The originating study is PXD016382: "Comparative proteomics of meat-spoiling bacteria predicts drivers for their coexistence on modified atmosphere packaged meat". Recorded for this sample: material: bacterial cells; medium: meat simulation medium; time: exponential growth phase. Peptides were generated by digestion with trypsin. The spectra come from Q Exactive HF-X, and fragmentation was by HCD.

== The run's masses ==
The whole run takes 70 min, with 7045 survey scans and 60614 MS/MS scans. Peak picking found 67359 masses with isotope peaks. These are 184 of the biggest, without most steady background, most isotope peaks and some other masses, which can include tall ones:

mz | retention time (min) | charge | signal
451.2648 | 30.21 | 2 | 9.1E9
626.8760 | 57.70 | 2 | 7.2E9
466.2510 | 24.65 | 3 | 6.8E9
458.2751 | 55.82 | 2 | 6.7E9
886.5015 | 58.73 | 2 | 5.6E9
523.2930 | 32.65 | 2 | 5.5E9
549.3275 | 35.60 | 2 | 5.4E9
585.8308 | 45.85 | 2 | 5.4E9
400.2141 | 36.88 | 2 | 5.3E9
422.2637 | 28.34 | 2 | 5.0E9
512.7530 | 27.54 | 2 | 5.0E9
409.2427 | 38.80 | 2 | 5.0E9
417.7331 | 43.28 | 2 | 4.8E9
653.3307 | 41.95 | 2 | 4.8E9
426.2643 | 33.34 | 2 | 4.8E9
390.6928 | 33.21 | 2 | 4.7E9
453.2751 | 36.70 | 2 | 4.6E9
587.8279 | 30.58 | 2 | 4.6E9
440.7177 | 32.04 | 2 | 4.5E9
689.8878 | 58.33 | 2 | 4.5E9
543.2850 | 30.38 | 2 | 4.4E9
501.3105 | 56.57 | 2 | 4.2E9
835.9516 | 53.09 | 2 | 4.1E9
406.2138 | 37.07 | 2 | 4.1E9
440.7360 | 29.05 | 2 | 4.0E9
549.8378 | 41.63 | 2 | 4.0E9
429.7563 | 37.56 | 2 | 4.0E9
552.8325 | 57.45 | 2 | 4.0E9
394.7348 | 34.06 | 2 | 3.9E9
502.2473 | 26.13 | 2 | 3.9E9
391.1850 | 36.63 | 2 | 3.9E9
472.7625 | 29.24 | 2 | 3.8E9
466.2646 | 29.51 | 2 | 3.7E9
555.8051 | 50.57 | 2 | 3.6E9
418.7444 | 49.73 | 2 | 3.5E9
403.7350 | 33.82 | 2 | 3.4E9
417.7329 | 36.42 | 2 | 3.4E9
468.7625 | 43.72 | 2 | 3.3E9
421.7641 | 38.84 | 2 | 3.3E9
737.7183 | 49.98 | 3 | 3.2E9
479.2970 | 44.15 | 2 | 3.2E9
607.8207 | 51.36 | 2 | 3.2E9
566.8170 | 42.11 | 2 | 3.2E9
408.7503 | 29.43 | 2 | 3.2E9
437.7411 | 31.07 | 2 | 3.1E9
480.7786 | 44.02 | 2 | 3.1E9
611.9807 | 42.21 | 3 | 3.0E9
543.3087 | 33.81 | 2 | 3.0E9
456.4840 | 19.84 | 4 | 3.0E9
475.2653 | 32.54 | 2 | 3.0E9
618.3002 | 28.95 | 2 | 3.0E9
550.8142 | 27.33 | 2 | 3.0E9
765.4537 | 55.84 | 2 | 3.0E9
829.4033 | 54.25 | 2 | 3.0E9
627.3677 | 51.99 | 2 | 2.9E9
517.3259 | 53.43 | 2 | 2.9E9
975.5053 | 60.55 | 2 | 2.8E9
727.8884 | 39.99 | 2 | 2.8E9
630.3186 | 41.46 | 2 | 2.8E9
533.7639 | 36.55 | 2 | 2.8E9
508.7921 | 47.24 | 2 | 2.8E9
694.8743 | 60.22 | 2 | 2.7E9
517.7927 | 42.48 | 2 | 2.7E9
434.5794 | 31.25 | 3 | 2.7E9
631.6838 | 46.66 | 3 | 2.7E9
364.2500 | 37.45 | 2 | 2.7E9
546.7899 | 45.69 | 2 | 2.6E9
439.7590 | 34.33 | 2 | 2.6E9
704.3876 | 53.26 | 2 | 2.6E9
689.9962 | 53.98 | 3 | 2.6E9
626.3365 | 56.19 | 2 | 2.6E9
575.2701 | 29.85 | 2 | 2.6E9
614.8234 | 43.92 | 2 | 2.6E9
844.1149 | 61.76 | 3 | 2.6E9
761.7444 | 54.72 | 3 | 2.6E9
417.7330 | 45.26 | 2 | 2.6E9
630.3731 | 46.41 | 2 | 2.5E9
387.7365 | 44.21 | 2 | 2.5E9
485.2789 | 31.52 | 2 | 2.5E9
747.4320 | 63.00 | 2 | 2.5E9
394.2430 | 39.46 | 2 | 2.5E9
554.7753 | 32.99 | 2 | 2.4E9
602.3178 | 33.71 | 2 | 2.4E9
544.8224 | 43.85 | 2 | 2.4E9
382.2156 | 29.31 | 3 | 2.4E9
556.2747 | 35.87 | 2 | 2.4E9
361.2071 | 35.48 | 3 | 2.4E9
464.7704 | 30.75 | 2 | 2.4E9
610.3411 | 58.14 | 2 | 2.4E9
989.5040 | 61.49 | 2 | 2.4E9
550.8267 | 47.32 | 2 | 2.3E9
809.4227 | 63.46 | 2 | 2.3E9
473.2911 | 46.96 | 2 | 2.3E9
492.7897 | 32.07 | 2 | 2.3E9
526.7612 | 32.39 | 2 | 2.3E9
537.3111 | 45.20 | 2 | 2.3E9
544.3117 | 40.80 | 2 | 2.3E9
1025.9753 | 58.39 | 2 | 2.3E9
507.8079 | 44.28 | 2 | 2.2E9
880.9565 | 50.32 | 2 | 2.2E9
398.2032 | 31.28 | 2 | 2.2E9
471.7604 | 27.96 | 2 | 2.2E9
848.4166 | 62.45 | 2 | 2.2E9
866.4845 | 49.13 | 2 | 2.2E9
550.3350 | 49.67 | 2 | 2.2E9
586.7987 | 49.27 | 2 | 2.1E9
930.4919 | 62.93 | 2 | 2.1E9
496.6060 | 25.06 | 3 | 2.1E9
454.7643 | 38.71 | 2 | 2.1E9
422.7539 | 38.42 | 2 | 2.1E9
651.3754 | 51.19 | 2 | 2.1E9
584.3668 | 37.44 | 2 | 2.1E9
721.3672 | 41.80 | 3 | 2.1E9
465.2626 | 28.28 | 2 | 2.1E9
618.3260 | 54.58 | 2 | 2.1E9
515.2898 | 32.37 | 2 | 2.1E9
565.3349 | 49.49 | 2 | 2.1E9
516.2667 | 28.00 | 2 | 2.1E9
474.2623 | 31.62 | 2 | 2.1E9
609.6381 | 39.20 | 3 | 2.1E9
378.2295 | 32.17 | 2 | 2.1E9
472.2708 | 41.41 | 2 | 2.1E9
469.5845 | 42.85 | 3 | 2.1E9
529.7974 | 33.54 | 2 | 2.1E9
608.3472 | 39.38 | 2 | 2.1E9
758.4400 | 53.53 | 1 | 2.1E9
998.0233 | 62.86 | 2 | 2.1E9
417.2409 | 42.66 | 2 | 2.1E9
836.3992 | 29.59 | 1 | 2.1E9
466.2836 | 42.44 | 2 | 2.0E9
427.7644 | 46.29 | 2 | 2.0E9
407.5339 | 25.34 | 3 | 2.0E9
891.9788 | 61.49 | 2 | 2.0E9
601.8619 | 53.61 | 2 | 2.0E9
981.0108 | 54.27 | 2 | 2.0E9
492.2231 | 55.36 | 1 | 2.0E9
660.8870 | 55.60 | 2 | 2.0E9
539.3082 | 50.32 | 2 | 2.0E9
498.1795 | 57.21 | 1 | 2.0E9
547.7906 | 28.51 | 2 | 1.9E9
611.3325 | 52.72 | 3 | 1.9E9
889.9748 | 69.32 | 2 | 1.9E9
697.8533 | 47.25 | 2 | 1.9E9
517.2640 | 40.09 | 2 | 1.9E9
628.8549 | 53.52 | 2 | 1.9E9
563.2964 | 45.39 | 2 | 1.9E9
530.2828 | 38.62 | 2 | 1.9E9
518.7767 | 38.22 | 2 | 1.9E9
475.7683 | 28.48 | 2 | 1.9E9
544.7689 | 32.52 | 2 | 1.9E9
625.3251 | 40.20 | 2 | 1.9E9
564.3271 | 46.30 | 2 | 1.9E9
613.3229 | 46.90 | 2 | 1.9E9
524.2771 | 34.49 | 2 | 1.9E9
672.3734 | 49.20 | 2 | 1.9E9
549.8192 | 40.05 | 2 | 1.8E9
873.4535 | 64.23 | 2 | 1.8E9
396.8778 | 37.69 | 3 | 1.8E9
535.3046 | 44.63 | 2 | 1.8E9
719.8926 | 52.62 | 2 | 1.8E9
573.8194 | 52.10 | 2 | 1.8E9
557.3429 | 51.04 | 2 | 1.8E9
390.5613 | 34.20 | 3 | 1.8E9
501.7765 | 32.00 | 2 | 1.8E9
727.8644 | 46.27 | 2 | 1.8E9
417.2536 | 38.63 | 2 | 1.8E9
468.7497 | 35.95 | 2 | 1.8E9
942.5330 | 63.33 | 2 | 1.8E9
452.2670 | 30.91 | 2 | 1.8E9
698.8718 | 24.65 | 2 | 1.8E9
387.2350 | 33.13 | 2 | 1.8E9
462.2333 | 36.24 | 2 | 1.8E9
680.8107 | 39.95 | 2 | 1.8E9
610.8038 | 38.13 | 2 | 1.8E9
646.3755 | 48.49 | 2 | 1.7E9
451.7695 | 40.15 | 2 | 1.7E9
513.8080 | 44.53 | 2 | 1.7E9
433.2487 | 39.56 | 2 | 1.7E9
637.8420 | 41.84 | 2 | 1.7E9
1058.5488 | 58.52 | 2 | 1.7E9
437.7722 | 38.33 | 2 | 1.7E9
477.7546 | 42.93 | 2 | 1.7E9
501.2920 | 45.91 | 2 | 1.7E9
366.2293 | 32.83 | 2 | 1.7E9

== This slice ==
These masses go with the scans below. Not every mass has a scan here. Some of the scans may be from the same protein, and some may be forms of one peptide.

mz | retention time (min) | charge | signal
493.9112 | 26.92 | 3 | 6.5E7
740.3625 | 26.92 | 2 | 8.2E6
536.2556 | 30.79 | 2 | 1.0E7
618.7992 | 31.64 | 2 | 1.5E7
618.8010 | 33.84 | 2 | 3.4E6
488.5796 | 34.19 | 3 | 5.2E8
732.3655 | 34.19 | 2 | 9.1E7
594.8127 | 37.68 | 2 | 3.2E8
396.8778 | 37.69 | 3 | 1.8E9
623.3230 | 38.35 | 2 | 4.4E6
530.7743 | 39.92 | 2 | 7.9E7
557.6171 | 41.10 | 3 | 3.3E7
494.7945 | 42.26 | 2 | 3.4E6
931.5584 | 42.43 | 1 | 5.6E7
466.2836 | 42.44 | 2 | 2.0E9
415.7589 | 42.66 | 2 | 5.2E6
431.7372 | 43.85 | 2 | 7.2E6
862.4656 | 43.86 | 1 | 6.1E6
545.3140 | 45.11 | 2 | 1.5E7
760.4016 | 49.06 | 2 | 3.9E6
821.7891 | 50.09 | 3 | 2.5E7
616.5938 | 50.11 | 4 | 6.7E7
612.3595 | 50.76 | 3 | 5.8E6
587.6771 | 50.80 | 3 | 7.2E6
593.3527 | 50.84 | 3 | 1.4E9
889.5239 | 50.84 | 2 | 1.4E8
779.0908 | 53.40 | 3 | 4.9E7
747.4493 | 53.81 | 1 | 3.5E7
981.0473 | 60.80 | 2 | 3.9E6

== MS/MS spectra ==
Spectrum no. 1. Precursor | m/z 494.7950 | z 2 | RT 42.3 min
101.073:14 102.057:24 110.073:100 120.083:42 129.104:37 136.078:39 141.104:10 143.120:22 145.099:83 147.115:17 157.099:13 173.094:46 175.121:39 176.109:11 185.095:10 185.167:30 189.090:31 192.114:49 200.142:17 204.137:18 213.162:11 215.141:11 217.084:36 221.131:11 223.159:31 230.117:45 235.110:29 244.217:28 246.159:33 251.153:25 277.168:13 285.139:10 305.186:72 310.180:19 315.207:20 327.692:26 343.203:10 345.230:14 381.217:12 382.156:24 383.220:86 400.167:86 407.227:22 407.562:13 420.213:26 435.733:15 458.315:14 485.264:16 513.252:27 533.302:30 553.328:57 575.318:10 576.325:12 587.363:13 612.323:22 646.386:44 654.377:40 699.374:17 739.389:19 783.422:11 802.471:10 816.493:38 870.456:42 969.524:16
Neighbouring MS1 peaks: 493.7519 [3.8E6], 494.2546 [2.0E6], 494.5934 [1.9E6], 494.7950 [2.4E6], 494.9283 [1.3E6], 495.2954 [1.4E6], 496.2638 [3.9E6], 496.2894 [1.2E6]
Match: TAGILLDTK(cam)
Confidence: 0.20
Not ruled out: TAGILLD(cam)TK [0.15]
Source protein: Pyruvate kinase (pyk, A0A9Q3SY73), if the peptide is right
Marked peaks, taking the likeliest candidate: 204.137 [y1] | 305.186 [y2] | 420.213 [y3] | 533.302 [y4] | 646.386 [y5] | 816.493 [y7] | 173.094 [b2] | 230.117 [b3] | 343.203 [b4] | 145.099 [a2] | 315.207 [a4]

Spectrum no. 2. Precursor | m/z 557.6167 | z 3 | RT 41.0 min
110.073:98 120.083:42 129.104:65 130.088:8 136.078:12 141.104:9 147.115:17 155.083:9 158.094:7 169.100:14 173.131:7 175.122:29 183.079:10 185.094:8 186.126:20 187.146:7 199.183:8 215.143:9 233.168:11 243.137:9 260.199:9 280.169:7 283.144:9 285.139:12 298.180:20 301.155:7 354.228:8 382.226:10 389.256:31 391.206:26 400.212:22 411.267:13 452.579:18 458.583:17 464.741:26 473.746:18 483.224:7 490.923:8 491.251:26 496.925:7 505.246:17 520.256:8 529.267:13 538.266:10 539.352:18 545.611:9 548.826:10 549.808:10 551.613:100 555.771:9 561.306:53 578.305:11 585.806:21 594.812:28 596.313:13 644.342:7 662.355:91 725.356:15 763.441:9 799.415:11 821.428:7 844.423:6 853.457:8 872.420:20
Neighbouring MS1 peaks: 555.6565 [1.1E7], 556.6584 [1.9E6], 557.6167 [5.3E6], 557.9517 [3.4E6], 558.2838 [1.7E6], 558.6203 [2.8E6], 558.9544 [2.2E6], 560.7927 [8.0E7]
Match: (pyro)-QADGKIEFHTGDTLR
Confidence: 0.99
Source protein: Pyruvate kinase (pyk, A0A9Q3SY73)
Marked peaks: 175.122 [y1] | 389.256 [y3] | 561.306 [y5] | 662.355 [y6] | 799.415 [y7] | 400.212 [y7 2+] | 473.746 [y8 2+] | 538.266 [y9 2+] | 594.812 [y10 2+] | 458.583 [y12 3+] | 496.925 [y13 3+] | 183.079 [b2] | 483.224 [b5] | 596.313 [b6] | 725.356 [b7] | 872.420 [b8] | 505.246 [b9 2+] | 555.771 [b10 2+] | 158.094 [y1-NH3] | 186.126 [y3-H2O 2+] | 644.342 [y6-H2O] | 391.206 [y7-H2O 2+] | 464.741 [y8-H2O 2+] | 529.267 [y9-H2O 2+] | 585.806 [y10-H2O 2+] | 578.305 [b6-H2O] | 155.083 [a2] | 551.613 [precursor-H2O 3+] | 187.146 [TL-CO internal] | 215.143 [TL internal] | 243.137 [IE internal] | 285.139 [FH internal] | 301.155 [DGK internal] | 110.073 [imm H] | 120.083 [imm F]

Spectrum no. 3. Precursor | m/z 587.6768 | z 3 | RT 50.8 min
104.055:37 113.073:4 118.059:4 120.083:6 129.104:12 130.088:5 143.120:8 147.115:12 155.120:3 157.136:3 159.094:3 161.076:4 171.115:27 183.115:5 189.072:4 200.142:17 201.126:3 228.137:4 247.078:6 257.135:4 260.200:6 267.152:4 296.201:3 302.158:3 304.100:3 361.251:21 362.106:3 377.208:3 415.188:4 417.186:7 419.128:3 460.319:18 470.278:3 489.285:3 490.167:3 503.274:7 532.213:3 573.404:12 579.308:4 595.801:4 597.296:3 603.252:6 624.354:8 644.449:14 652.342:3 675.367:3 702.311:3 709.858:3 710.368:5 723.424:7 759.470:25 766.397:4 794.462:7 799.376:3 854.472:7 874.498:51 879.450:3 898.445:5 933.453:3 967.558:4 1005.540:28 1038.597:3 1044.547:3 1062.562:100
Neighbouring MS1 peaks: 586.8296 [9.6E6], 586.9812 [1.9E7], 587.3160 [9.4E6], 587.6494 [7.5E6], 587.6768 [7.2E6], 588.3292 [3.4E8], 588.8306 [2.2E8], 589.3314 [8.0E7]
Match: KGVNAPGVAIN(-nh3)LPGITEK
Confidence: 0.35
Source protein: Pyruvate kinase (pyk, A0A9Q3SY73), if the peptide is right
Marked peaks: 147.115 [y1] | 377.208 [y3] | 854.472 [y8] | 967.558 [y9] | 1038.597 [y10] | 470.278 [b5] | 624.354 [b7] | 723.424 [b8] | 794.462 [b9] | 129.104 [y1-H2O] | 130.088 [y1-NH3]

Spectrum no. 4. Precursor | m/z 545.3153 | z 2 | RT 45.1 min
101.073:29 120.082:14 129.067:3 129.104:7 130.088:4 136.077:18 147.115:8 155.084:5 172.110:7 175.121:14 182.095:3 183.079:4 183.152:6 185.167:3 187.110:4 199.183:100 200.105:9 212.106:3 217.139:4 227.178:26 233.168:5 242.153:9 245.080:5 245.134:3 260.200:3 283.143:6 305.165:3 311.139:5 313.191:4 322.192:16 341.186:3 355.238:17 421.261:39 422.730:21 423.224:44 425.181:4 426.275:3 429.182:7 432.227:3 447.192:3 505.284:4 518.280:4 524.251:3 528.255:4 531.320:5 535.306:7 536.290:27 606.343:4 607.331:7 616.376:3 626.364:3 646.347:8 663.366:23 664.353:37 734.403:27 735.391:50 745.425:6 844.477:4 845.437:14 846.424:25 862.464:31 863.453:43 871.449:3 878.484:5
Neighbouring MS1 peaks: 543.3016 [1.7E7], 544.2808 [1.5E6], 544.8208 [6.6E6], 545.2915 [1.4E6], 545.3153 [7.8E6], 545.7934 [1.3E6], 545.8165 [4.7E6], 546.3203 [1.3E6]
Match: LIQAGAN(deam)VFR
Confidence: 0.98
Source protein: Pyruvate kinase (pyk, A0A9Q3SY73)
Marked peaks: 175.121 [y1] | 322.192 [y2] | 421.261 [y3] | 536.290 [y4] | 607.331 [y5] | 664.353 [y6] | 735.391 [y7] | 863.453 [y8] | 432.227 [y8 2+] | 227.178 [b2] | 355.238 [b3] | 426.275 [b4] | 305.165 [y2-NH3] | 518.280 [y4-H2O] | 846.424 [y8-NH3] | 199.183 [a2] | 129.067 [AG internal] | 172.110 [QA-CO internal] | 200.105 [QA internal] | 242.153 [IQ internal] | 313.191 [IQA internal] | 101.073 [imm Q] | 120.082 [imm F]

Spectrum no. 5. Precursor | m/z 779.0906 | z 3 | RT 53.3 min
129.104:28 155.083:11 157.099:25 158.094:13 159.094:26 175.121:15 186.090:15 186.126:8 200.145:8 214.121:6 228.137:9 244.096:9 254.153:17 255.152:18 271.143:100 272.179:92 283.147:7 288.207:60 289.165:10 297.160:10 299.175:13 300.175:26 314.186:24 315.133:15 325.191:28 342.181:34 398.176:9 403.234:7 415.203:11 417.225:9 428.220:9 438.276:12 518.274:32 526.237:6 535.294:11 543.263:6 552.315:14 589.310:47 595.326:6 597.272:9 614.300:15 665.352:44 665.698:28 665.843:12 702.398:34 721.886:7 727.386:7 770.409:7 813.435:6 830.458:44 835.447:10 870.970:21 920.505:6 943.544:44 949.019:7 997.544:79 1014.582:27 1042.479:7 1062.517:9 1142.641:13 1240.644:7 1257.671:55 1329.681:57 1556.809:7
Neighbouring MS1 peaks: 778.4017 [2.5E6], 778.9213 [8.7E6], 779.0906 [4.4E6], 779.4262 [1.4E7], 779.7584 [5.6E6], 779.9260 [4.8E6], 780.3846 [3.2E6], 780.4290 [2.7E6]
Match: GVNAPGVAINLPGITEKDADDIR
Confidence: 0.99
Source protein: Pyruvate kinase (pyk, A0A9Q3SY73)
Marked peaks: 175.121 [y1] | 288.207 [y2] | 403.234 [y3] | 1062.517 [y9] | 1329.681 [y12] | 721.886 [y13 2+] | 1556.809 [y14] | 835.447 [y15 2+] | 870.970 [y16 2+] | 920.505 [y17 2+] | 949.019 [y18 2+] | 997.544 [y19 2+] | 157.099 [b2] | 271.143 [b3] | 342.181 [b4] | 595.326 [b7] | 158.094 [y1-NH3] | 1142.641 [b13-H2O] | 129.104 [a2] | 314.186 [a4] | 228.137 [GVA internal] | 254.153 [PGV internal] | 299.175 [AIN internal] | 325.191 [NLP internal] | 438.276 [INLP internal]
Probably mixed in: WIDQALQLATQNR [z=2] - 289.165 [y2] | 300.175 [b2] | 415.203 [b3] | 417.225 [y3] | 518.274 [y4] | 543.263 [b4] | 589.310 [y5] | 614.300 [b5] | 702.398 [y6] | 727.386 [b6] | 830.458 [y7] | 943.544 [y8] | 1014.582 [y9] | 1257.671 [y11]

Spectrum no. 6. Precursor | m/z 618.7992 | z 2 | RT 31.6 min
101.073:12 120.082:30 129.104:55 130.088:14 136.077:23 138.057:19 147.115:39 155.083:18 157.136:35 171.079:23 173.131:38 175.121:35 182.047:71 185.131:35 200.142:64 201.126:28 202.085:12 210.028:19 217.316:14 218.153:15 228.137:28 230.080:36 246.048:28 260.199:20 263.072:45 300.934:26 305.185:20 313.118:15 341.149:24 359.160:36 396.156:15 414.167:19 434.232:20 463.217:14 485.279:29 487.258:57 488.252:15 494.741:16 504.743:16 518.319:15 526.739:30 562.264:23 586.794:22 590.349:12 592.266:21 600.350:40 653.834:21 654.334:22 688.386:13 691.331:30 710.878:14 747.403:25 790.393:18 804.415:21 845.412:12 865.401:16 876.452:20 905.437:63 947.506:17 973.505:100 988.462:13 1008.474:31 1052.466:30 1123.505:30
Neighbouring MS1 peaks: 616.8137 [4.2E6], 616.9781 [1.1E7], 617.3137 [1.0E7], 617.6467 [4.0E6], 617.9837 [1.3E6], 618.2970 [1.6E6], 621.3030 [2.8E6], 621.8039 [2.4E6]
Match: IAM(ox)DENLEGTK
Confidence: 0.99
Source protein: Pyruvate kinase (pyk, A0A9Q3SY73)
Marked peaks: 147.115 [y1] | 305.185 [y3] | 434.232 [y4] | 790.393 [y7] | 905.437 [y8] | 1052.466 [y9] | 526.739 [y9 2+] | 1123.505 [y10] | 562.264 [y10 2+] | 185.131 [b2] | 129.104 [y1-H2O] | 130.088 [y1-NH3] | 494.741 [y9-CH4SO 2+] | 157.136 [a2]

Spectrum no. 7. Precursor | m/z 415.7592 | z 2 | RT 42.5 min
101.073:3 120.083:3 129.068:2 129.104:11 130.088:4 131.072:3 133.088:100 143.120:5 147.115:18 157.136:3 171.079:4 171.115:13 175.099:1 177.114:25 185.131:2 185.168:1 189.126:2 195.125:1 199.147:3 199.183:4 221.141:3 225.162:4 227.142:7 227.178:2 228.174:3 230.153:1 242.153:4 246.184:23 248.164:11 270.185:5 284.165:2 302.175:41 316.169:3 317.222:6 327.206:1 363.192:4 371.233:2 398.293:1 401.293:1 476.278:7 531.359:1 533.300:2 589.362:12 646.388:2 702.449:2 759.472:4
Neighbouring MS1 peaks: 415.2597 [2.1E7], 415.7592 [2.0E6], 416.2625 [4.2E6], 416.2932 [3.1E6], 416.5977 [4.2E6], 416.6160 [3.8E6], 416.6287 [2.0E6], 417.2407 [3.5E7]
Match: AGILLDTK
Confidence: 0.99
Source protein: Pyruvate kinase (pyk, A0A9Q3SY73)
Marked peaks: 147.115 [y1] | 248.164 [y2] | 363.192 [y3] | 476.278 [y4] | 589.362 [y5] | 702.449 [y6] | 759.472 [y7] | 129.068 [b2] | 242.153 [b3] | 129.104 [y1-H2O] | 130.088 [y1-NH3] | 230.153 [y2-H2O] | 371.233 [y7-H2O 2+] | 101.073 [a2]

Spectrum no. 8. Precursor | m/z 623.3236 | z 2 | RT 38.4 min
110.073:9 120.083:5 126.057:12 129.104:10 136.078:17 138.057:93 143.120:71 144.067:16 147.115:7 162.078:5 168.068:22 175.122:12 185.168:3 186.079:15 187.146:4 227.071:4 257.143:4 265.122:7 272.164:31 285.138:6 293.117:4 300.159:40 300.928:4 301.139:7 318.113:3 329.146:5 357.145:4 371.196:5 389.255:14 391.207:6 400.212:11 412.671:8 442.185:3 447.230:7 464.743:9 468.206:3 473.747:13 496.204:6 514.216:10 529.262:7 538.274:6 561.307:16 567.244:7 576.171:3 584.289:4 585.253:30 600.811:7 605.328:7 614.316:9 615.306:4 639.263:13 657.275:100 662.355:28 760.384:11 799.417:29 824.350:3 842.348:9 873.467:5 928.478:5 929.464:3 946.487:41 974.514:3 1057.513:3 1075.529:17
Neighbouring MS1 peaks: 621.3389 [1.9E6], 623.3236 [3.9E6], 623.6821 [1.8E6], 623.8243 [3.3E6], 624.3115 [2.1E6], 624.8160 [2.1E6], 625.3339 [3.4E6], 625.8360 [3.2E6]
Compared with scan 2, the neutral mass is about 425.20 Da lighter. Shared peaks include that scan's y1, y3, y5, y6, y7, y7 2+, y8 2+ and y9 2+. Moved by the same mass: that scan's b7 to 300.159 (b2 here), b8 to 447.230 (b3 here).
Match: (cam)-IEFHTGDTLR
Confidence: 0.80
Source protein: Pyruvate kinase (pyk, A0A9Q3SY73), if the peptide is right
Marked peaks: 175.122 [y1] | 389.255 [y3] | 561.307 [y5] | 662.355 [y6] | 799.417 [y7] | 400.212 [y7 2+] | 946.487 [y8] | 473.747 [y8 2+] | 1075.529 [y9] | 538.274 [y9 2+] | 300.159 [b2] | 447.230 [b3] | 584.289 [b4] | 391.207 [y7-H2O 2+] | 928.478 [y8-H2O] | 929.464 [y8-NH3] | 464.743 [y8-H2O 2+] | 1057.513 [y9-H2O] | 529.262 [y9-H2O 2+] | 143.120 [a1] | 272.164 [a2] | 614.316 [precursor-H2O 2+] | 257.143 [FH-CO internal] | 285.138 [FH internal] | 110.073 [imm H] | 120.083 [imm F]

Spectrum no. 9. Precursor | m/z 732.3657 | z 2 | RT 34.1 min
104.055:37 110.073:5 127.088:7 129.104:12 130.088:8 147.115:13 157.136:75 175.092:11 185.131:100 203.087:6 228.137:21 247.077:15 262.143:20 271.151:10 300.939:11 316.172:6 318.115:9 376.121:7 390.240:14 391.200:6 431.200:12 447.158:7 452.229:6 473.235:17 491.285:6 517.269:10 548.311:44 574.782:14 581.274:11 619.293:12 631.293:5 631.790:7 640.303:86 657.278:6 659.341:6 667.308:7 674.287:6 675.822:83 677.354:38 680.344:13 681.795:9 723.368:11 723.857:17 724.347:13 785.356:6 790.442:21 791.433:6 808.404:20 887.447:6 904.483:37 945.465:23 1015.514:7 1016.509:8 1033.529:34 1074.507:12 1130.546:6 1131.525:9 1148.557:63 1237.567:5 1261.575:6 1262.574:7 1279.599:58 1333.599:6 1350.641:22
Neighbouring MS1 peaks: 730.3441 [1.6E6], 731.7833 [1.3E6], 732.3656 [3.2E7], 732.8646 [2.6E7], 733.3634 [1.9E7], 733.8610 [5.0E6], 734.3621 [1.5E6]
Against scan 6, this peptide measures about 227.13 Da heavier. Shared peaks include scan 6's b2 and y1. Moved by the same mass, divided by the ion's charge: scan 6's y9 to 1279.599 (y11 here), y9 2+ to 640.303 (y11 2+ here), y10 to 1350.641 (y12 here), y10 2+ to 675.822 (y12 2+ here).
Match: IAMDENLEGTKDK
Confidence: 0.99
Source protein: Pyruvate kinase (pyk, A0A9Q3SY73)
Marked peaks: 147.115 [y1] | 262.143 [y2] | 390.240 [y3] | 491.285 [y4] | 548.311 [y5] | 677.354 [y6] | 790.442 [y7] | 904.483 [y8] | 1033.529 [y9] | 517.269 [y9 2+] | 1148.557 [y10] | 574.782 [y10 2+] | 1279.599 [y11] | 640.303 [y11 2+] | 1350.641 [y12] | 675.822 [y12 2+] | 185.131 [b2] | 316.172 [b3] | 431.200 [b4] | 674.287 [b6] | 129.104 [y1-H2O] | 130.088 [y1-NH3] | 659.341 [y6-H2O] | 1015.514 [y9-H2O] | 1016.509 [y9-NH3] | 1130.546 [y10-H2O] | 1131.525 [y10-NH3] | 1262.574 [y11-NH3] | 631.293 [y11-H2O 2+] | 631.790 [y11-NH3 2+] | 1333.599 [y12-NH3] | 667.308 [y12-NH3 2+] | 157.136 [a2] | 723.857 [precursor-NH3 2+] | 175.092 [AM-CO internal] | 203.087 [AM internal] | 247.077 [MD internal] | 318.115 [AMD internal] | 376.121 [MDE internal] | 447.158 [AMDE internal] | 104.055 [imm M]
Probably mixed in: LNYEHQVENYR [z=2] - 228.137 [b2] | 391.200 [b3] | 452.229 [y3] | 581.274 [y4] | 680.344 [y5] | 808.404 [y6] | 945.465 [y7] | 1074.507 [y8] | 1237.567 [y9]

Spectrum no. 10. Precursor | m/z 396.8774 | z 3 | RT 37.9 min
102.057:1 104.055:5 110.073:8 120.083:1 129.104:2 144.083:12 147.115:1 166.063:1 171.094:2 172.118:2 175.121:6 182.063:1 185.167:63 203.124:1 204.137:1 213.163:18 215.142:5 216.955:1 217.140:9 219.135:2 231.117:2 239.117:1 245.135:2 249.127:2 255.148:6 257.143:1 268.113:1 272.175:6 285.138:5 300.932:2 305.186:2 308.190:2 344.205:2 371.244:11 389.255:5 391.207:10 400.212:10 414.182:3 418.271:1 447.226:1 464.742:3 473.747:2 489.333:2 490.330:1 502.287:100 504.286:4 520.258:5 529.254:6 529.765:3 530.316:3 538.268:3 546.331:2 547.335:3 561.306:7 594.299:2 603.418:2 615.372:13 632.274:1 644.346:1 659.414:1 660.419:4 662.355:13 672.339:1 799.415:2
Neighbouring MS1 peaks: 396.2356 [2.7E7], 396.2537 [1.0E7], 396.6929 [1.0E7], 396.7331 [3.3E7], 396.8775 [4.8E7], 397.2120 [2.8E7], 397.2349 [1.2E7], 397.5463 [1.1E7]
Relative to scan 2, this peptide measures about 482.22 Da lighter. Shared peaks include scan 2's y1, y3, y5, y6, y7, y7 2+, y8 2+ and y9 2+.
Match: IEFHTGDTLR
Confidence: 0.99
Source protein: Pyruvate kinase (pyk, A0A9Q3SY73)
Marked peaks: 175.121 [y1] | 389.255 [y3] | 504.286 [y4] | 561.306 [y5] | 662.355 [y6] | 799.415 [y7] | 400.212 [y7 2+] | 473.747 [y8 2+] | 538.268 [y9 2+] | 371.244 [y3-H2O] | 644.346 [y6-H2O] | 391.207 [y7-H2O 2+] | 464.742 [y8-H2O 2+] | 215.142 [a2] | 414.182 [EFH internal] | 102.057 [imm E] | 110.073 [imm H] | 120.083 [imm F]

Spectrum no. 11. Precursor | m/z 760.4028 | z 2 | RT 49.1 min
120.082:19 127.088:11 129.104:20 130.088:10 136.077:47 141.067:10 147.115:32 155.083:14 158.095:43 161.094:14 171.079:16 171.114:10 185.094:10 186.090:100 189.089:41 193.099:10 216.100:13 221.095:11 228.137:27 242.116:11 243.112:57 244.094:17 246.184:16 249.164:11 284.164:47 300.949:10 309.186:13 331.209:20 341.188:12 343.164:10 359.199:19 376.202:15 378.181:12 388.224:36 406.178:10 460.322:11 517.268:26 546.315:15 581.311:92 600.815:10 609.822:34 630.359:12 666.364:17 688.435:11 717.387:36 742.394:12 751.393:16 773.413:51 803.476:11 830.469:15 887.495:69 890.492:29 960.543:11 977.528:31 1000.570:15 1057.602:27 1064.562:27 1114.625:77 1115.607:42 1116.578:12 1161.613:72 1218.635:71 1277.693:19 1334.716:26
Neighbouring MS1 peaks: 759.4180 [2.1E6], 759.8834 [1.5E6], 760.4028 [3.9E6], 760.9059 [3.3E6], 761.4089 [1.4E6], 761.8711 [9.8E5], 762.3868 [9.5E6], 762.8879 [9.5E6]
Match: STLGPSSSDVETIVK
Confidence: 0.99
Source protein: Pyruvate kinase (pyk, A0A9Q3SY73)
Marked peaks: 147.115 [y1] | 246.184 [y2] | 460.322 [y4] | 688.435 [y6] | 890.492 [y8] | 977.528 [y9] | 1064.562 [y10] | 1161.613 [y11] | 581.311 [y11 2+] | 1218.635 [y12] | 609.822 [y12 2+] | 666.364 [y13 2+] | 189.089 [b2] | 359.199 [b4] | 129.104 [y1-H2O] | 130.088 [y1-NH3] | 600.815 [y12-H2O 2+] | 171.079 [b2-H2O] | 284.164 [b3-H2O] | 341.188 [b4-H2O] | 161.094 [a2] | 242.116 [GPS internal]

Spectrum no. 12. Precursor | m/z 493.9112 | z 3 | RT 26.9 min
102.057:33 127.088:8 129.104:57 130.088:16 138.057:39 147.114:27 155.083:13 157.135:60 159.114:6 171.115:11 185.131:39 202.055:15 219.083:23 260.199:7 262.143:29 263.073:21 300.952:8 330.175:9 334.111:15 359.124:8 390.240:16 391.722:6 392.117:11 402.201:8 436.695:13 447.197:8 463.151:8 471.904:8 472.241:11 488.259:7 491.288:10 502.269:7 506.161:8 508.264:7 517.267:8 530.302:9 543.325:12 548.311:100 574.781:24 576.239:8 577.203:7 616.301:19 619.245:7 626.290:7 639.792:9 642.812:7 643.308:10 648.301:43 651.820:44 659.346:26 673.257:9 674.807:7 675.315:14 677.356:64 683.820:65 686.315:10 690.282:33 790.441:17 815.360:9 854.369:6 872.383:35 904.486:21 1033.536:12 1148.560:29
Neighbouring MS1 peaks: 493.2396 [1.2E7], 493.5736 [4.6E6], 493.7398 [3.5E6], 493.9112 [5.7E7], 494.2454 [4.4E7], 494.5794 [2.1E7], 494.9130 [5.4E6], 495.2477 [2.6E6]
Relative to scan 9, this peptide measures about 15.99 Da heavier. The peaks in common include scan 9's y5, y6, y7, y8, y9, y9 2+, y10 and y10 2+. Shifted by that mass, divided by the ion's charge: that scan's b4 to 447.197, b6 to 690.282, y11 2+ to 648.301, y12 2+ to 683.820.
Match: IAM(ox)DENLEGTKDK
Confidence: 0.99
Source protein: Pyruvate kinase (pyk, A0A9Q3SY73)
Marked peaks: 147.114 [y1] | 262.143 [y2] | 390.240 [y3] | 491.288 [y4] | 548.311 [y5] | 677.356 [y6] | 790.441 [y7] | 904.486 [y8] | 1033.536 [y9] | 517.267 [y9 2+] | 1148.560 [y10] | 574.781 [y10 2+] | 648.301 [y11 2+] | 683.820 [y12 2+] | 185.131 [b2] | 447.197 [b4] | 576.239 [b5] | 690.282 [b6] | 129.104 [y1-H2O] | 130.088 [y1-NH3] | 530.302 [y5-H2O] | 659.346 [y6-H2O] | 330.175 [y6-H2O 2+] | 508.264 [y9-H2O 2+] | 616.301 [y11-CH4SO 2+] | 639.792 [y11-NH3 2+] | 651.820 [y12-CH4SO 2+] | 626.290 [b6-CH4SO] | 673.257 [b6-NH3] | 157.135 [a2] | 219.083 [AM(ox) internal] | 263.073 [M(ox)D internal] | 334.111 [AM(ox)D internal] | 359.124 [DEN internal] | 392.117 [M(ox)DE internal] | 402.201 [GTKD internal] | 506.161 [M(ox)DEN internal] | 102.057 [imm E]

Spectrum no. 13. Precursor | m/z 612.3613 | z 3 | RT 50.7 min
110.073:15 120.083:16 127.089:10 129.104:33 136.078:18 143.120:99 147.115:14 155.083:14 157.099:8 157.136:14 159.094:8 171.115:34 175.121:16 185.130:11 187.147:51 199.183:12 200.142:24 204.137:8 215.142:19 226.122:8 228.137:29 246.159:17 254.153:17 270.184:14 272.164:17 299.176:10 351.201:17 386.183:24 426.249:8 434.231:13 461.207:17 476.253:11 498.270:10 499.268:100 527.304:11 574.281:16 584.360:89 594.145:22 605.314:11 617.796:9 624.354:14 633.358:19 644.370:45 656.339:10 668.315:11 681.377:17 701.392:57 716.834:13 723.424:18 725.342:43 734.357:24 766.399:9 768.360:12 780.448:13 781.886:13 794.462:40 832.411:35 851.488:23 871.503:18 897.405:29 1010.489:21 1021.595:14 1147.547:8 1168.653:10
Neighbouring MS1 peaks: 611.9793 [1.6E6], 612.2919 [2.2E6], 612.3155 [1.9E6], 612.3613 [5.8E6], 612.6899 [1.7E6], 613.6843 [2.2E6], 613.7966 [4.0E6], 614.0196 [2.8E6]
Match: K(cam)GVNAPGVAINLPGITEK
Confidence: 0.20
Not ruled out: KGVNAPGVAINLPGITE(cam)K [0.10]; (cam)-KGVNAPGVAINLPGITEK [0.05]
Source protein: Pyruvate kinase (pyk, A0A9Q3SY73), if the peptide is right
Marked peaks, taking the likeliest candidate: 147.115 [y1] | 644.370 [y6] | 871.503 [y8] | 527.304 [b5] | 624.354 [b6] | 681.377 [b7] | 780.448 [b8] | 851.488 [b9] | 426.249 [b9 2+] | 129.104 [y1-H2O] | 226.122 [b2-NH3]

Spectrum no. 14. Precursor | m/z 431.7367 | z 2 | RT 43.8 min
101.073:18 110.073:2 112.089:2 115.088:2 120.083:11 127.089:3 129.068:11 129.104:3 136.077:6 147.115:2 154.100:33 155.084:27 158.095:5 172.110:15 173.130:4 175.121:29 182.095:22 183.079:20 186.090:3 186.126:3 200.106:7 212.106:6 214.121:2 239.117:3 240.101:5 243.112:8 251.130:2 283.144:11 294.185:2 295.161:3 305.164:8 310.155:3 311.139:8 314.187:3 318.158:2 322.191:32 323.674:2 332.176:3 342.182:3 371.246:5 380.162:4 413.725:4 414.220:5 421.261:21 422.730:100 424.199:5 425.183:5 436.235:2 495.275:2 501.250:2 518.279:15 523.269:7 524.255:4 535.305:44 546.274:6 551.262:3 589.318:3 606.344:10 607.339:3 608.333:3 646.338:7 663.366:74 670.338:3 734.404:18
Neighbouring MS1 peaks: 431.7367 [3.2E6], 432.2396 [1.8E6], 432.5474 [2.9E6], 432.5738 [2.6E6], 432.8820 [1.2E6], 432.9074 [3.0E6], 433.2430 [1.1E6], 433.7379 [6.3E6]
Relative to scan 4, the neutral mass is about 227.16 Da lighter. The peaks in common include that scan's y1, y2 and y3.
Match: QAGANVFR
Confidence: 0.99
Source protein: Pyruvate kinase (pyk, A0A9Q3SY73)
Marked peaks: 175.121 [y1] | 322.191 [y2] | 421.261 [y3] | 535.305 [y4] | 606.344 [y5] | 663.366 [y6] | 734.404 [y7] | 200.106 [b2] | 158.095 [y1-NH3] | 305.164 [y2-NH3] | 518.279 [y4-NH3] | 589.318 [y5-NH3] | 295.161 [y5-NH3 2+] | 646.338 [y6-NH3] | 323.674 [y6-NH3 2+] | 182.095 [b2-H2O] | 183.079 [b2-NH3] | 239.117 [b3-H2O] | 240.101 [b3-NH3] | 310.155 [b4-H2O] | 311.139 [b4-NH3] | 424.199 [b5-H2O] | 425.183 [b5-NH3] | 523.269 [b6-H2O] | 524.255 [b6-NH3] | 670.338 [b7-H2O] | 101.073 [a1] | 172.110 [a2] | 422.730 [precursor-H2O 2+] | 129.068 [AG internal] | 186.090 [AN internal] | 186.126 [NV-CO internal] | 214.121 [NV internal] | 243.112 [GAN internal] | 342.182 [GANV internal] | 112.089 [imm R-NH3] | 120.083 [imm F]

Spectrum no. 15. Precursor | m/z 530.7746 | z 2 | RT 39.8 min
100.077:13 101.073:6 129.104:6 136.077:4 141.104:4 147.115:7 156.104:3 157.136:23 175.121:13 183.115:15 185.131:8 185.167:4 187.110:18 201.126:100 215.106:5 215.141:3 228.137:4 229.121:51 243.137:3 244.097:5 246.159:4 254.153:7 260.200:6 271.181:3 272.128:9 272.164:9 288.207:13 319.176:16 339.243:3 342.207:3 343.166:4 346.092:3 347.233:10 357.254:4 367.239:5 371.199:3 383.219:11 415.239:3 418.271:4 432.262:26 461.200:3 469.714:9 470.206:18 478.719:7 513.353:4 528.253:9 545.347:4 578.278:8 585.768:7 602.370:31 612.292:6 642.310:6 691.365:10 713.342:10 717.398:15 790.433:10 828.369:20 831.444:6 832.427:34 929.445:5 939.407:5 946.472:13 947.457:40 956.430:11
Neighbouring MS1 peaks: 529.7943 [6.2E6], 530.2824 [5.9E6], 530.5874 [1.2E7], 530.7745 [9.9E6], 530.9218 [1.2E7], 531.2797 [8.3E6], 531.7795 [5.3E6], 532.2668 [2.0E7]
Match: IDN(deam)DGILGSR
Confidence: 0.95
Not ruled out: IDNDGILGSR with an M+1 precursor [0.05]
Source protein: Pyruvate kinase (pyk, A0A9Q3SY73)
Marked peaks, taking the likeliest candidate: 175.121 [y1] | 319.176 [y3] | 432.262 [y4] | 545.347 [y5] | 602.370 [y6] | 717.398 [y7] | 832.427 [y8] | 947.457 [y9] | 229.121 [b2] | 415.239 [y4-NH3] | 929.445 [y9-H2O] | 201.126 [a2] | 346.092 [DN(deam)D internal]

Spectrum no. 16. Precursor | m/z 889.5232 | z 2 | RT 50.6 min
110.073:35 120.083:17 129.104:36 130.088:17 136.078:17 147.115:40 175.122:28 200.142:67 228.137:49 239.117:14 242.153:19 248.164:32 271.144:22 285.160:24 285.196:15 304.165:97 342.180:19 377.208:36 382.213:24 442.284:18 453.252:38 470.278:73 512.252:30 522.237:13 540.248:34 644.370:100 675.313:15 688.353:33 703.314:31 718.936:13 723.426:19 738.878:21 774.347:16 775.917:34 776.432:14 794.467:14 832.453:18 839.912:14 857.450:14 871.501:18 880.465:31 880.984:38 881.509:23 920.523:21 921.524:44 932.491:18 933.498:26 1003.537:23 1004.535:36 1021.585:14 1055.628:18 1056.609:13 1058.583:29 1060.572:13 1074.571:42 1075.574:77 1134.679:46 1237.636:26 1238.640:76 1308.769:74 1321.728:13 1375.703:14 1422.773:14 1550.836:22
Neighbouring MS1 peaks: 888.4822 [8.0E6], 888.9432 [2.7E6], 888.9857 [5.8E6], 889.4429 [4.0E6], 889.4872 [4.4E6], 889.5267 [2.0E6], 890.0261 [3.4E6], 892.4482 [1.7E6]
Match: KGVNAPGVAINLPGITEK
Confidence: 0.99
Source protein: Pyruvate kinase (pyk, A0A9Q3SY73)
Marked peaks: 147.115 [y1] | 377.208 [y3] | 644.370 [y6] | 871.501 [y8] | 1055.628 [y10] | 1308.769 [y13] | 285.196 [b3] | 470.278 [b5] | 723.426 [b8] | 794.467 [b9] | 1021.585 [b11] | 1134.679 [b12] | 129.104 [y1-H2O] | 130.088 [y1-NH3] | 382.213 [b4-NH3] | 453.252 [b5-NH3] | 442.284 [a5] | 228.137 [GVA internal] | 271.144 [GVN internal] | 285.160 [VNA internal] | 342.180 [GVNA internal]
Probably mixed in: VSDTHYAATWLLDER [z=2] - 175.122 [y1] | 304.165 [y2] | 540.248 [b5] | 703.314 [b6] | 932.491 [y7] | 1003.537 [y8] | 1074.571 [y9] | 1237.636 [y10]

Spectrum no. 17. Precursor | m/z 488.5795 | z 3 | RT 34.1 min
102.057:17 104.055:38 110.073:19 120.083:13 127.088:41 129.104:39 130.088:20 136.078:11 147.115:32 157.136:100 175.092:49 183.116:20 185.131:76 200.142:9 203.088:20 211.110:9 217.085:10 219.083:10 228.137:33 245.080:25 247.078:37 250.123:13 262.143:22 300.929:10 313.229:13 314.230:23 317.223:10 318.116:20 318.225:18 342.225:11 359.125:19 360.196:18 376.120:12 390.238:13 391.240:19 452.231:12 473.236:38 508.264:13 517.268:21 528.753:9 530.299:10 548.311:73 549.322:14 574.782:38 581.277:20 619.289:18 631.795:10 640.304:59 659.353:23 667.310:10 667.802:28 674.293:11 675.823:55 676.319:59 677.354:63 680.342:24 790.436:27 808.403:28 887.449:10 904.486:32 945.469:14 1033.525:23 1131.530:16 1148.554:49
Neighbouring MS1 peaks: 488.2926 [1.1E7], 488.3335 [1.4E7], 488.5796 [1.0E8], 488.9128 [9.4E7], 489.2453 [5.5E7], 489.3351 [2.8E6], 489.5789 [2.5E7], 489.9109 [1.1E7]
Same neutral mass as scan 9, in a different charge state and at about the same time. The peaks in common include scan 9's y7, y8, y9, y9 2+, y10, y10 2+, y11 2+ and y12 2+.
Match: IAMDENLEGTKDK
Confidence: 0.99
Source protein: Pyruvate kinase (pyk, A0A9Q3SY73)
Marked peaks: 147.115 [y1] | 262.143 [y2] | 390.238 [y3] | 548.311 [y5] | 677.354 [y6] | 790.436 [y7] | 904.486 [y8] | 1033.525 [y9] | 517.268 [y9 2+] | 1148.554 [y10] | 574.782 [y10 2+] | 640.304 [y11 2+] | 675.823 [y12 2+] | 185.131 [b2] | 674.293 [b6] | 129.104 [y1-H2O] | 130.088 [y1-NH3] | 530.299 [y5-H2O] | 508.264 [y9-H2O 2+] | 1131.530 [y10-NH3] | 631.795 [y11-NH3 2+] | 667.310 [y12-NH3 2+] | 157.136 [a2] | 175.092 [AM-CO internal] | 200.142 [NL-CO internal] | 203.088 [AM internal] | 217.085 [DE-CO internal] | 219.083 [MD-CO internal] | 228.137 [NL internal] | 245.080 [DE internal] | 247.078 [MD internal] | 318.116 [AMD internal] | 359.125 [DEN internal] | 376.120 [MDE internal] | 102.057 [imm E] | 104.055 [imm M] | 676.319 [y12 2+ isotope]

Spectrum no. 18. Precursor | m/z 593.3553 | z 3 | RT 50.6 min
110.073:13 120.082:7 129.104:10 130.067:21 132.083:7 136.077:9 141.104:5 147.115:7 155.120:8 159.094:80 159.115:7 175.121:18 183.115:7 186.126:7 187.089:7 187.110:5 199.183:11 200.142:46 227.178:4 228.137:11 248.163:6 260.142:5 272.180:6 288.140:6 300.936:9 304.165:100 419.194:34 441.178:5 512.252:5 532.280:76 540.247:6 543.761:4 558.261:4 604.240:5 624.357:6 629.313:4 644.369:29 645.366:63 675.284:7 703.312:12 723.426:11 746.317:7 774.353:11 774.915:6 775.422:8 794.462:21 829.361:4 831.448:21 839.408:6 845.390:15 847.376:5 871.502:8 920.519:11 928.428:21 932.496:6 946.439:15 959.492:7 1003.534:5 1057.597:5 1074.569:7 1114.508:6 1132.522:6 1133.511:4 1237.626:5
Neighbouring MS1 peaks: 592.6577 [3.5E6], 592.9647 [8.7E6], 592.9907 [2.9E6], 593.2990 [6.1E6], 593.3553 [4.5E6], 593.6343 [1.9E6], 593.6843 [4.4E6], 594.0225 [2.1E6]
The same neutral mass as scan 16, in a different charge state and at about the same time. Recurring here: scan 16's b8, b9, y1, y6 and y8.
Match: KGVNAPGVAINLPGITEK
Confidence: 0.90
Source protein: Pyruvate kinase (pyk, A0A9Q3SY73)
Marked peaks: 147.115 [y1] | 644.369 [y6] | 871.502 [y8] | 186.126 [b2] | 624.357 [b7] | 723.426 [b8] | 794.462 [b9] | 129.104 [y1-H2O] | 130.067 [y2-NH3 2+] | 304.165 [b7-NH3 2+] | 228.137 [GVA internal]

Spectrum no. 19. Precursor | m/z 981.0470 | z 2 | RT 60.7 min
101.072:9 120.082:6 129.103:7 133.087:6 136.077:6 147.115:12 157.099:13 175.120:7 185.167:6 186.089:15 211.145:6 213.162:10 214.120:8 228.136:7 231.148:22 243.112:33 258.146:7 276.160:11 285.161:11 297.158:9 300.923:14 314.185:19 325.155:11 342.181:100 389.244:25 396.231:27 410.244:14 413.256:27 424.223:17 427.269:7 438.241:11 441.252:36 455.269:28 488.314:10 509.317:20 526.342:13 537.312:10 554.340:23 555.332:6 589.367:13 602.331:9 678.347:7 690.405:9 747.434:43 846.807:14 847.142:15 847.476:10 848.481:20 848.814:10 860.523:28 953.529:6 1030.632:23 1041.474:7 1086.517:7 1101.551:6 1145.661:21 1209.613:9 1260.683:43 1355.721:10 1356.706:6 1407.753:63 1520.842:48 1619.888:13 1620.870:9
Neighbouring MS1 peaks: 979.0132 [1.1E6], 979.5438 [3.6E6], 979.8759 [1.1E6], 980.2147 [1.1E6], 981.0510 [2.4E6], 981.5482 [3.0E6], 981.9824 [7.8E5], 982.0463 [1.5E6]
Match: VGGQVLFDDGLLGTTVLEK
Confidence: 0.99
Source protein: Pyruvate kinase (pyk, A0A9Q3SY73)
Marked peaks: 147.115 [y1] | 276.160 [y2] | 389.244 [y3] | 488.314 [y4] | 589.367 [y5] | 690.405 [y6] | 747.434 [y7] | 860.523 [y8] | 1030.632 [y10] | 1145.661 [y11] | 1260.683 [y12] | 1407.753 [y13] | 1520.842 [y14] | 1619.888 [y15] | 157.099 [b2] | 214.120 [b3] | 342.181 [b4] | 441.252 [b5] | 554.340 [b6] | 258.146 [y2-H2O] | 325.155 [b4-NH3] | 424.223 [b5-NH3] | 537.312 [b6-NH3] | 1355.721 [b14-NH3] | 129.103 [a2] | 314.185 [a4] | 413.256 [a5] | 526.342 [a6] | 185.167 [VL-CO internal] | 186.089 [GQ internal] | 213.162 [VL internal] | 228.136 [QV internal] | 243.112 [GGQ internal] | 285.161 [GQV internal] | 101.072 [imm Q] | 120.082 [imm F]

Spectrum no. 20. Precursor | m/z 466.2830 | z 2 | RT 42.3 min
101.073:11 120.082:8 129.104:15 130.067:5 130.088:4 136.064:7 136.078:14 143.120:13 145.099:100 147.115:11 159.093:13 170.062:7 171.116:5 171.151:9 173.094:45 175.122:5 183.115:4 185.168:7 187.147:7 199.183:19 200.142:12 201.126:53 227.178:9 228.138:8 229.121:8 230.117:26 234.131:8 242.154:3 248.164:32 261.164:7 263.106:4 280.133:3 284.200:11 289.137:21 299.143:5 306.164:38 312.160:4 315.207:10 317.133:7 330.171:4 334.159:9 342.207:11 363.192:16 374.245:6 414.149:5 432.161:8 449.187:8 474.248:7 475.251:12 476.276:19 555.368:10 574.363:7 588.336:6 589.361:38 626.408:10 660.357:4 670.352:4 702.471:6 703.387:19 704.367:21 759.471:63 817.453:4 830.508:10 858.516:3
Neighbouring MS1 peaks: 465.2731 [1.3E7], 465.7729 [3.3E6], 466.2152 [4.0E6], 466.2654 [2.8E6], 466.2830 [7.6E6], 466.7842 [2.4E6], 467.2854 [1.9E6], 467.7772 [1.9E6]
Compared with scan 7, this peptide measures about 101.05 Da heavier. Recurring here: scan 7's y1, y2, y3, y4, y5 and y7. Moved by the same mass: scan 7's b2 to 230.117 (b3 here).
Match: TAGILLDTK
Confidence: 0.99
Source protein: Pyruvate kinase (pyk, A0A9Q3SY73)
Marked peaks: 147.115 [y1] | 248.164 [y2] | 363.192 [y3] | 476.276 [y4] | 589.361 [y5] | 759.471 [y7] | 830.508 [y8] | 173.094 [b2] | 230.117 [b3] | 129.104 [y1-H2O] | 130.088 [y1-NH3] | 145.099 [a2] | 143.120 [GI-CO internal] | 171.116 [GI internal] | 199.183 [IL-CO internal] | 201.126 [LD-CO internal] | 227.178 [IL internal] | 229.121 [LD internal] | 242.154 [AGI internal] | 284.200 [GIL internal] | 312.160 [LDT-H2O internal] | 330.171 [LDT internal] | 342.207 [LLD internal]

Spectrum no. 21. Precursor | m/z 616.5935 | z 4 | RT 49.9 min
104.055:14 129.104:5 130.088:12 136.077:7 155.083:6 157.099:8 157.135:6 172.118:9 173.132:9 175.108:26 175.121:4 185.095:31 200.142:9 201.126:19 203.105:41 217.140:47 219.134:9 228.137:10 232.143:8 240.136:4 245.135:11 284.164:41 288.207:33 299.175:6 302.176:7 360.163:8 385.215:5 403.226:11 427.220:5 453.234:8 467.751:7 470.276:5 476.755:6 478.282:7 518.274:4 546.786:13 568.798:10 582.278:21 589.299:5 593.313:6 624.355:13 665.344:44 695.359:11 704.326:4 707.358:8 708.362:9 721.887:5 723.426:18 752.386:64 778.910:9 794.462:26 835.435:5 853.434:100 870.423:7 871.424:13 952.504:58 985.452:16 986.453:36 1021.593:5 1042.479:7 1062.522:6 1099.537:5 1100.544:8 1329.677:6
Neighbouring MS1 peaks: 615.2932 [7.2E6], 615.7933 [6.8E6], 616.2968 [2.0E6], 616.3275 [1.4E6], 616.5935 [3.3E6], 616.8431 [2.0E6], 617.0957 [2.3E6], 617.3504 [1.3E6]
Relative to scan 5, this peptide measures about 128.09 Da heavier. Shared peaks include scan 5's y1, y2, y9, y12 and y13 2+. Shifted by that mass: that scan's b4 to 470.276 (b5 here), b7 to 723.426 (b8 here).
Match: KGVNAPGVAINLPGITEKDADDIR
Confidence: 0.99
Source protein: Pyruvate kinase (pyk, A0A9Q3SY73)
Marked peaks: 175.121 [y1] | 288.207 [y2] | 589.299 [y5] | 704.326 [y6] | 1062.522 [y9] | 1329.677 [y12] | 665.344 [y12 2+] | 721.887 [y13 2+] | 778.910 [y14 2+] | 470.276 [b5] | 284.164 [b6 2+] | 624.355 [b7] | 723.426 [b8] | 794.462 [b9] | 1021.593 [b11] | 228.137 [GVA internal] | 299.175 [AIN internal]

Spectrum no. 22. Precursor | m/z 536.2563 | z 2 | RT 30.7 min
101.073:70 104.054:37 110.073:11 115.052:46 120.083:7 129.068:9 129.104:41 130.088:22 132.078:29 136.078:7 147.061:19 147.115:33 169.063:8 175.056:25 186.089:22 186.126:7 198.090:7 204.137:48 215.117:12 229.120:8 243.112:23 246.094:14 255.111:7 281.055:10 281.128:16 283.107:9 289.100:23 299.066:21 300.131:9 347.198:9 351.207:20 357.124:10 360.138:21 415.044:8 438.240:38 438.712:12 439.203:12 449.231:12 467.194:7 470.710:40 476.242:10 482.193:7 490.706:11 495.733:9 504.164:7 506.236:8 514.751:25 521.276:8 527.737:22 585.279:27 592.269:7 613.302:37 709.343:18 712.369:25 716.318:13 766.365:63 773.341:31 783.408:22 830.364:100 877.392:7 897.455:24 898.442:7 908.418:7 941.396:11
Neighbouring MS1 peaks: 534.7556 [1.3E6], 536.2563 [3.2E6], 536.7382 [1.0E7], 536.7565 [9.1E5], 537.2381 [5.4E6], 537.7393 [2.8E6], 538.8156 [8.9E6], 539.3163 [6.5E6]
Match: (carb)-MNAVHEAEK
Confidence: 0.90
Source protein: Pyruvate kinase (pyk, A0A9Q3SY73)
Marked peaks: 147.115 [y1] | 347.198 [y3] | 476.242 [y4] | 613.302 [y5] | 712.369 [y6] | 783.408 [y7] | 897.455 [y8] | 449.231 [y8 2+] | 175.056 [b1] | 289.100 [b2] | 360.138 [b3] | 129.104 [y1-H2O] | 130.088 [y1-NH3] | 147.061 [a1] | 527.737 [precursor-NH3 2+] | 467.194 [HEAE internal] | 104.054 [imm M] | 110.073 [imm H]

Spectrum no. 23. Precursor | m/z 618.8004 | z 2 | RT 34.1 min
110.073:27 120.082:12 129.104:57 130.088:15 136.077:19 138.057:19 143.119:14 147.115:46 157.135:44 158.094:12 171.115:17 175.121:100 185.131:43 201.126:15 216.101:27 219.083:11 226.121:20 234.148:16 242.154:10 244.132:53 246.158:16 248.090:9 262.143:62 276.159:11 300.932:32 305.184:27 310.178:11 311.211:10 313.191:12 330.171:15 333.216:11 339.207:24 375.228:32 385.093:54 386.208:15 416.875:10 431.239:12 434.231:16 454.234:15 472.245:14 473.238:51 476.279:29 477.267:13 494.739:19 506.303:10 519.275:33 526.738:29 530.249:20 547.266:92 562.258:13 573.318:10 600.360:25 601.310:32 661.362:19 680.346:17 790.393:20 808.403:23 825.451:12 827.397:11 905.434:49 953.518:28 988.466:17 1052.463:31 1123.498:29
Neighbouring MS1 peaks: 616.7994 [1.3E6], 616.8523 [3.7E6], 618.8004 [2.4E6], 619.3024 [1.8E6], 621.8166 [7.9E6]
Same precursor as scan 6, but 2 min later. Recurring here: that scan's y1, y3, y4, y8, y9, y9 2+, y10 and y10 2+.
Match: IAM(ox)DENLEGTK
Confidence: 0.99
Source protein: Pyruvate kinase (pyk, A0A9Q3SY73)
Marked peaks: 147.115 [y1] | 305.184 [y3] | 434.231 [y4] | 661.362 [y6] | 905.434 [y8] | 1052.463 [y9] | 526.738 [y9 2+] | 1123.498 [y10] | 562.258 [y10 2+] | 185.131 [b2] | 129.104 [y1-H2O] | 130.088 [y1-NH3] | 988.466 [y9-CH4SO] | 494.739 [y9-CH4SO 2+] | 157.135 [a2]

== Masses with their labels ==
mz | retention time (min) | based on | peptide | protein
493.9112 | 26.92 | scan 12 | IAM(ox)DENLEGTKDK | pyk
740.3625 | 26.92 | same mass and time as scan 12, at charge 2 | IAM(ox)DENLEGTKDK | pyk
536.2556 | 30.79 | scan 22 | (carb)-MNAVHEAEK | pyk
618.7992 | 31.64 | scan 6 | IAM(ox)DENLEGTK | pyk
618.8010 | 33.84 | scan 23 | IAM(ox)DENLEGTK | pyk
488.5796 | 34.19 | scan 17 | IAMDENLEGTKDK | pyk
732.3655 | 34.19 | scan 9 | IAMDENLEGTKDK | pyk
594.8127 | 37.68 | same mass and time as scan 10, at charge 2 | IEFHTGDTLR | pyk
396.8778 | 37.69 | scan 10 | IEFHTGDTLR | pyk
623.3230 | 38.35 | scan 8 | (cam)-IEFHTGDTLR (uncertain) | pyk, if the peptide is right
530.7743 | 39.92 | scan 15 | IDN(deam)DGILGSR | pyk
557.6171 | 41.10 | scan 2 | (pyro)-QADGKIEFHTGDTLR | pyk
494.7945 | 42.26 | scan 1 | TAGILLDTK(cam) (only a guess) | pyk, if the peptide is right
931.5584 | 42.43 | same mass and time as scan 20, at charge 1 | TAGILLDTK | pyk
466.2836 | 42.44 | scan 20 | TAGILLDTK | pyk
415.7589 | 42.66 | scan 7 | AGILLDTK | pyk
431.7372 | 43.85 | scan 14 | QAGANVFR | pyk
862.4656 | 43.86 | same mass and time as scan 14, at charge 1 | QAGANVFR | pyk
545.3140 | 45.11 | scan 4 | LIQAGAN(deam)VFR | pyk
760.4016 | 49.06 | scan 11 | STLGPSSSDVETIVK | pyk
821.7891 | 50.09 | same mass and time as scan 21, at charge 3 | KGVNAPGVAINLPGITEKDADDIR | pyk
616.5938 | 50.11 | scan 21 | KGVNAPGVAINLPGITEKDADDIR | pyk
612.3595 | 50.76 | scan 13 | K(cam)GVNAPGVAINLPGITEK (only a guess) | pyk, if the peptide is right
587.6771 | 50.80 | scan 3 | KGVNAPGVAIN(-nh3)LPGITEK (only a guess) | pyk, if the peptide is right
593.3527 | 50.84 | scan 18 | KGVNAPGVAINLPGITEK | pyk
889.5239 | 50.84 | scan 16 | KGVNAPGVAINLPGITEK | pyk
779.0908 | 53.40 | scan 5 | GVNAPGVAINLPGITEKDADDIR | pyk
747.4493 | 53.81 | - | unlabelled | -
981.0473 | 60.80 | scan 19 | VGGQVLFDDGLLGTTVLEK | pyk

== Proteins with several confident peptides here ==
- Scans 2, 4, 5, 6, 7, 9, 10, 11, 12, 14, 15, 16, 17, 18, 19, 20, 21, 22 and 23: 15 peptides of Pyruvate kinase (pyk, A0A9Q3SY73). These scans cover residues 8-32, 47-55, 60-68, 77-104, 118-136 and 147-180 of its 473 residues. Scans 1, 3, 8 and 13 may belong here too.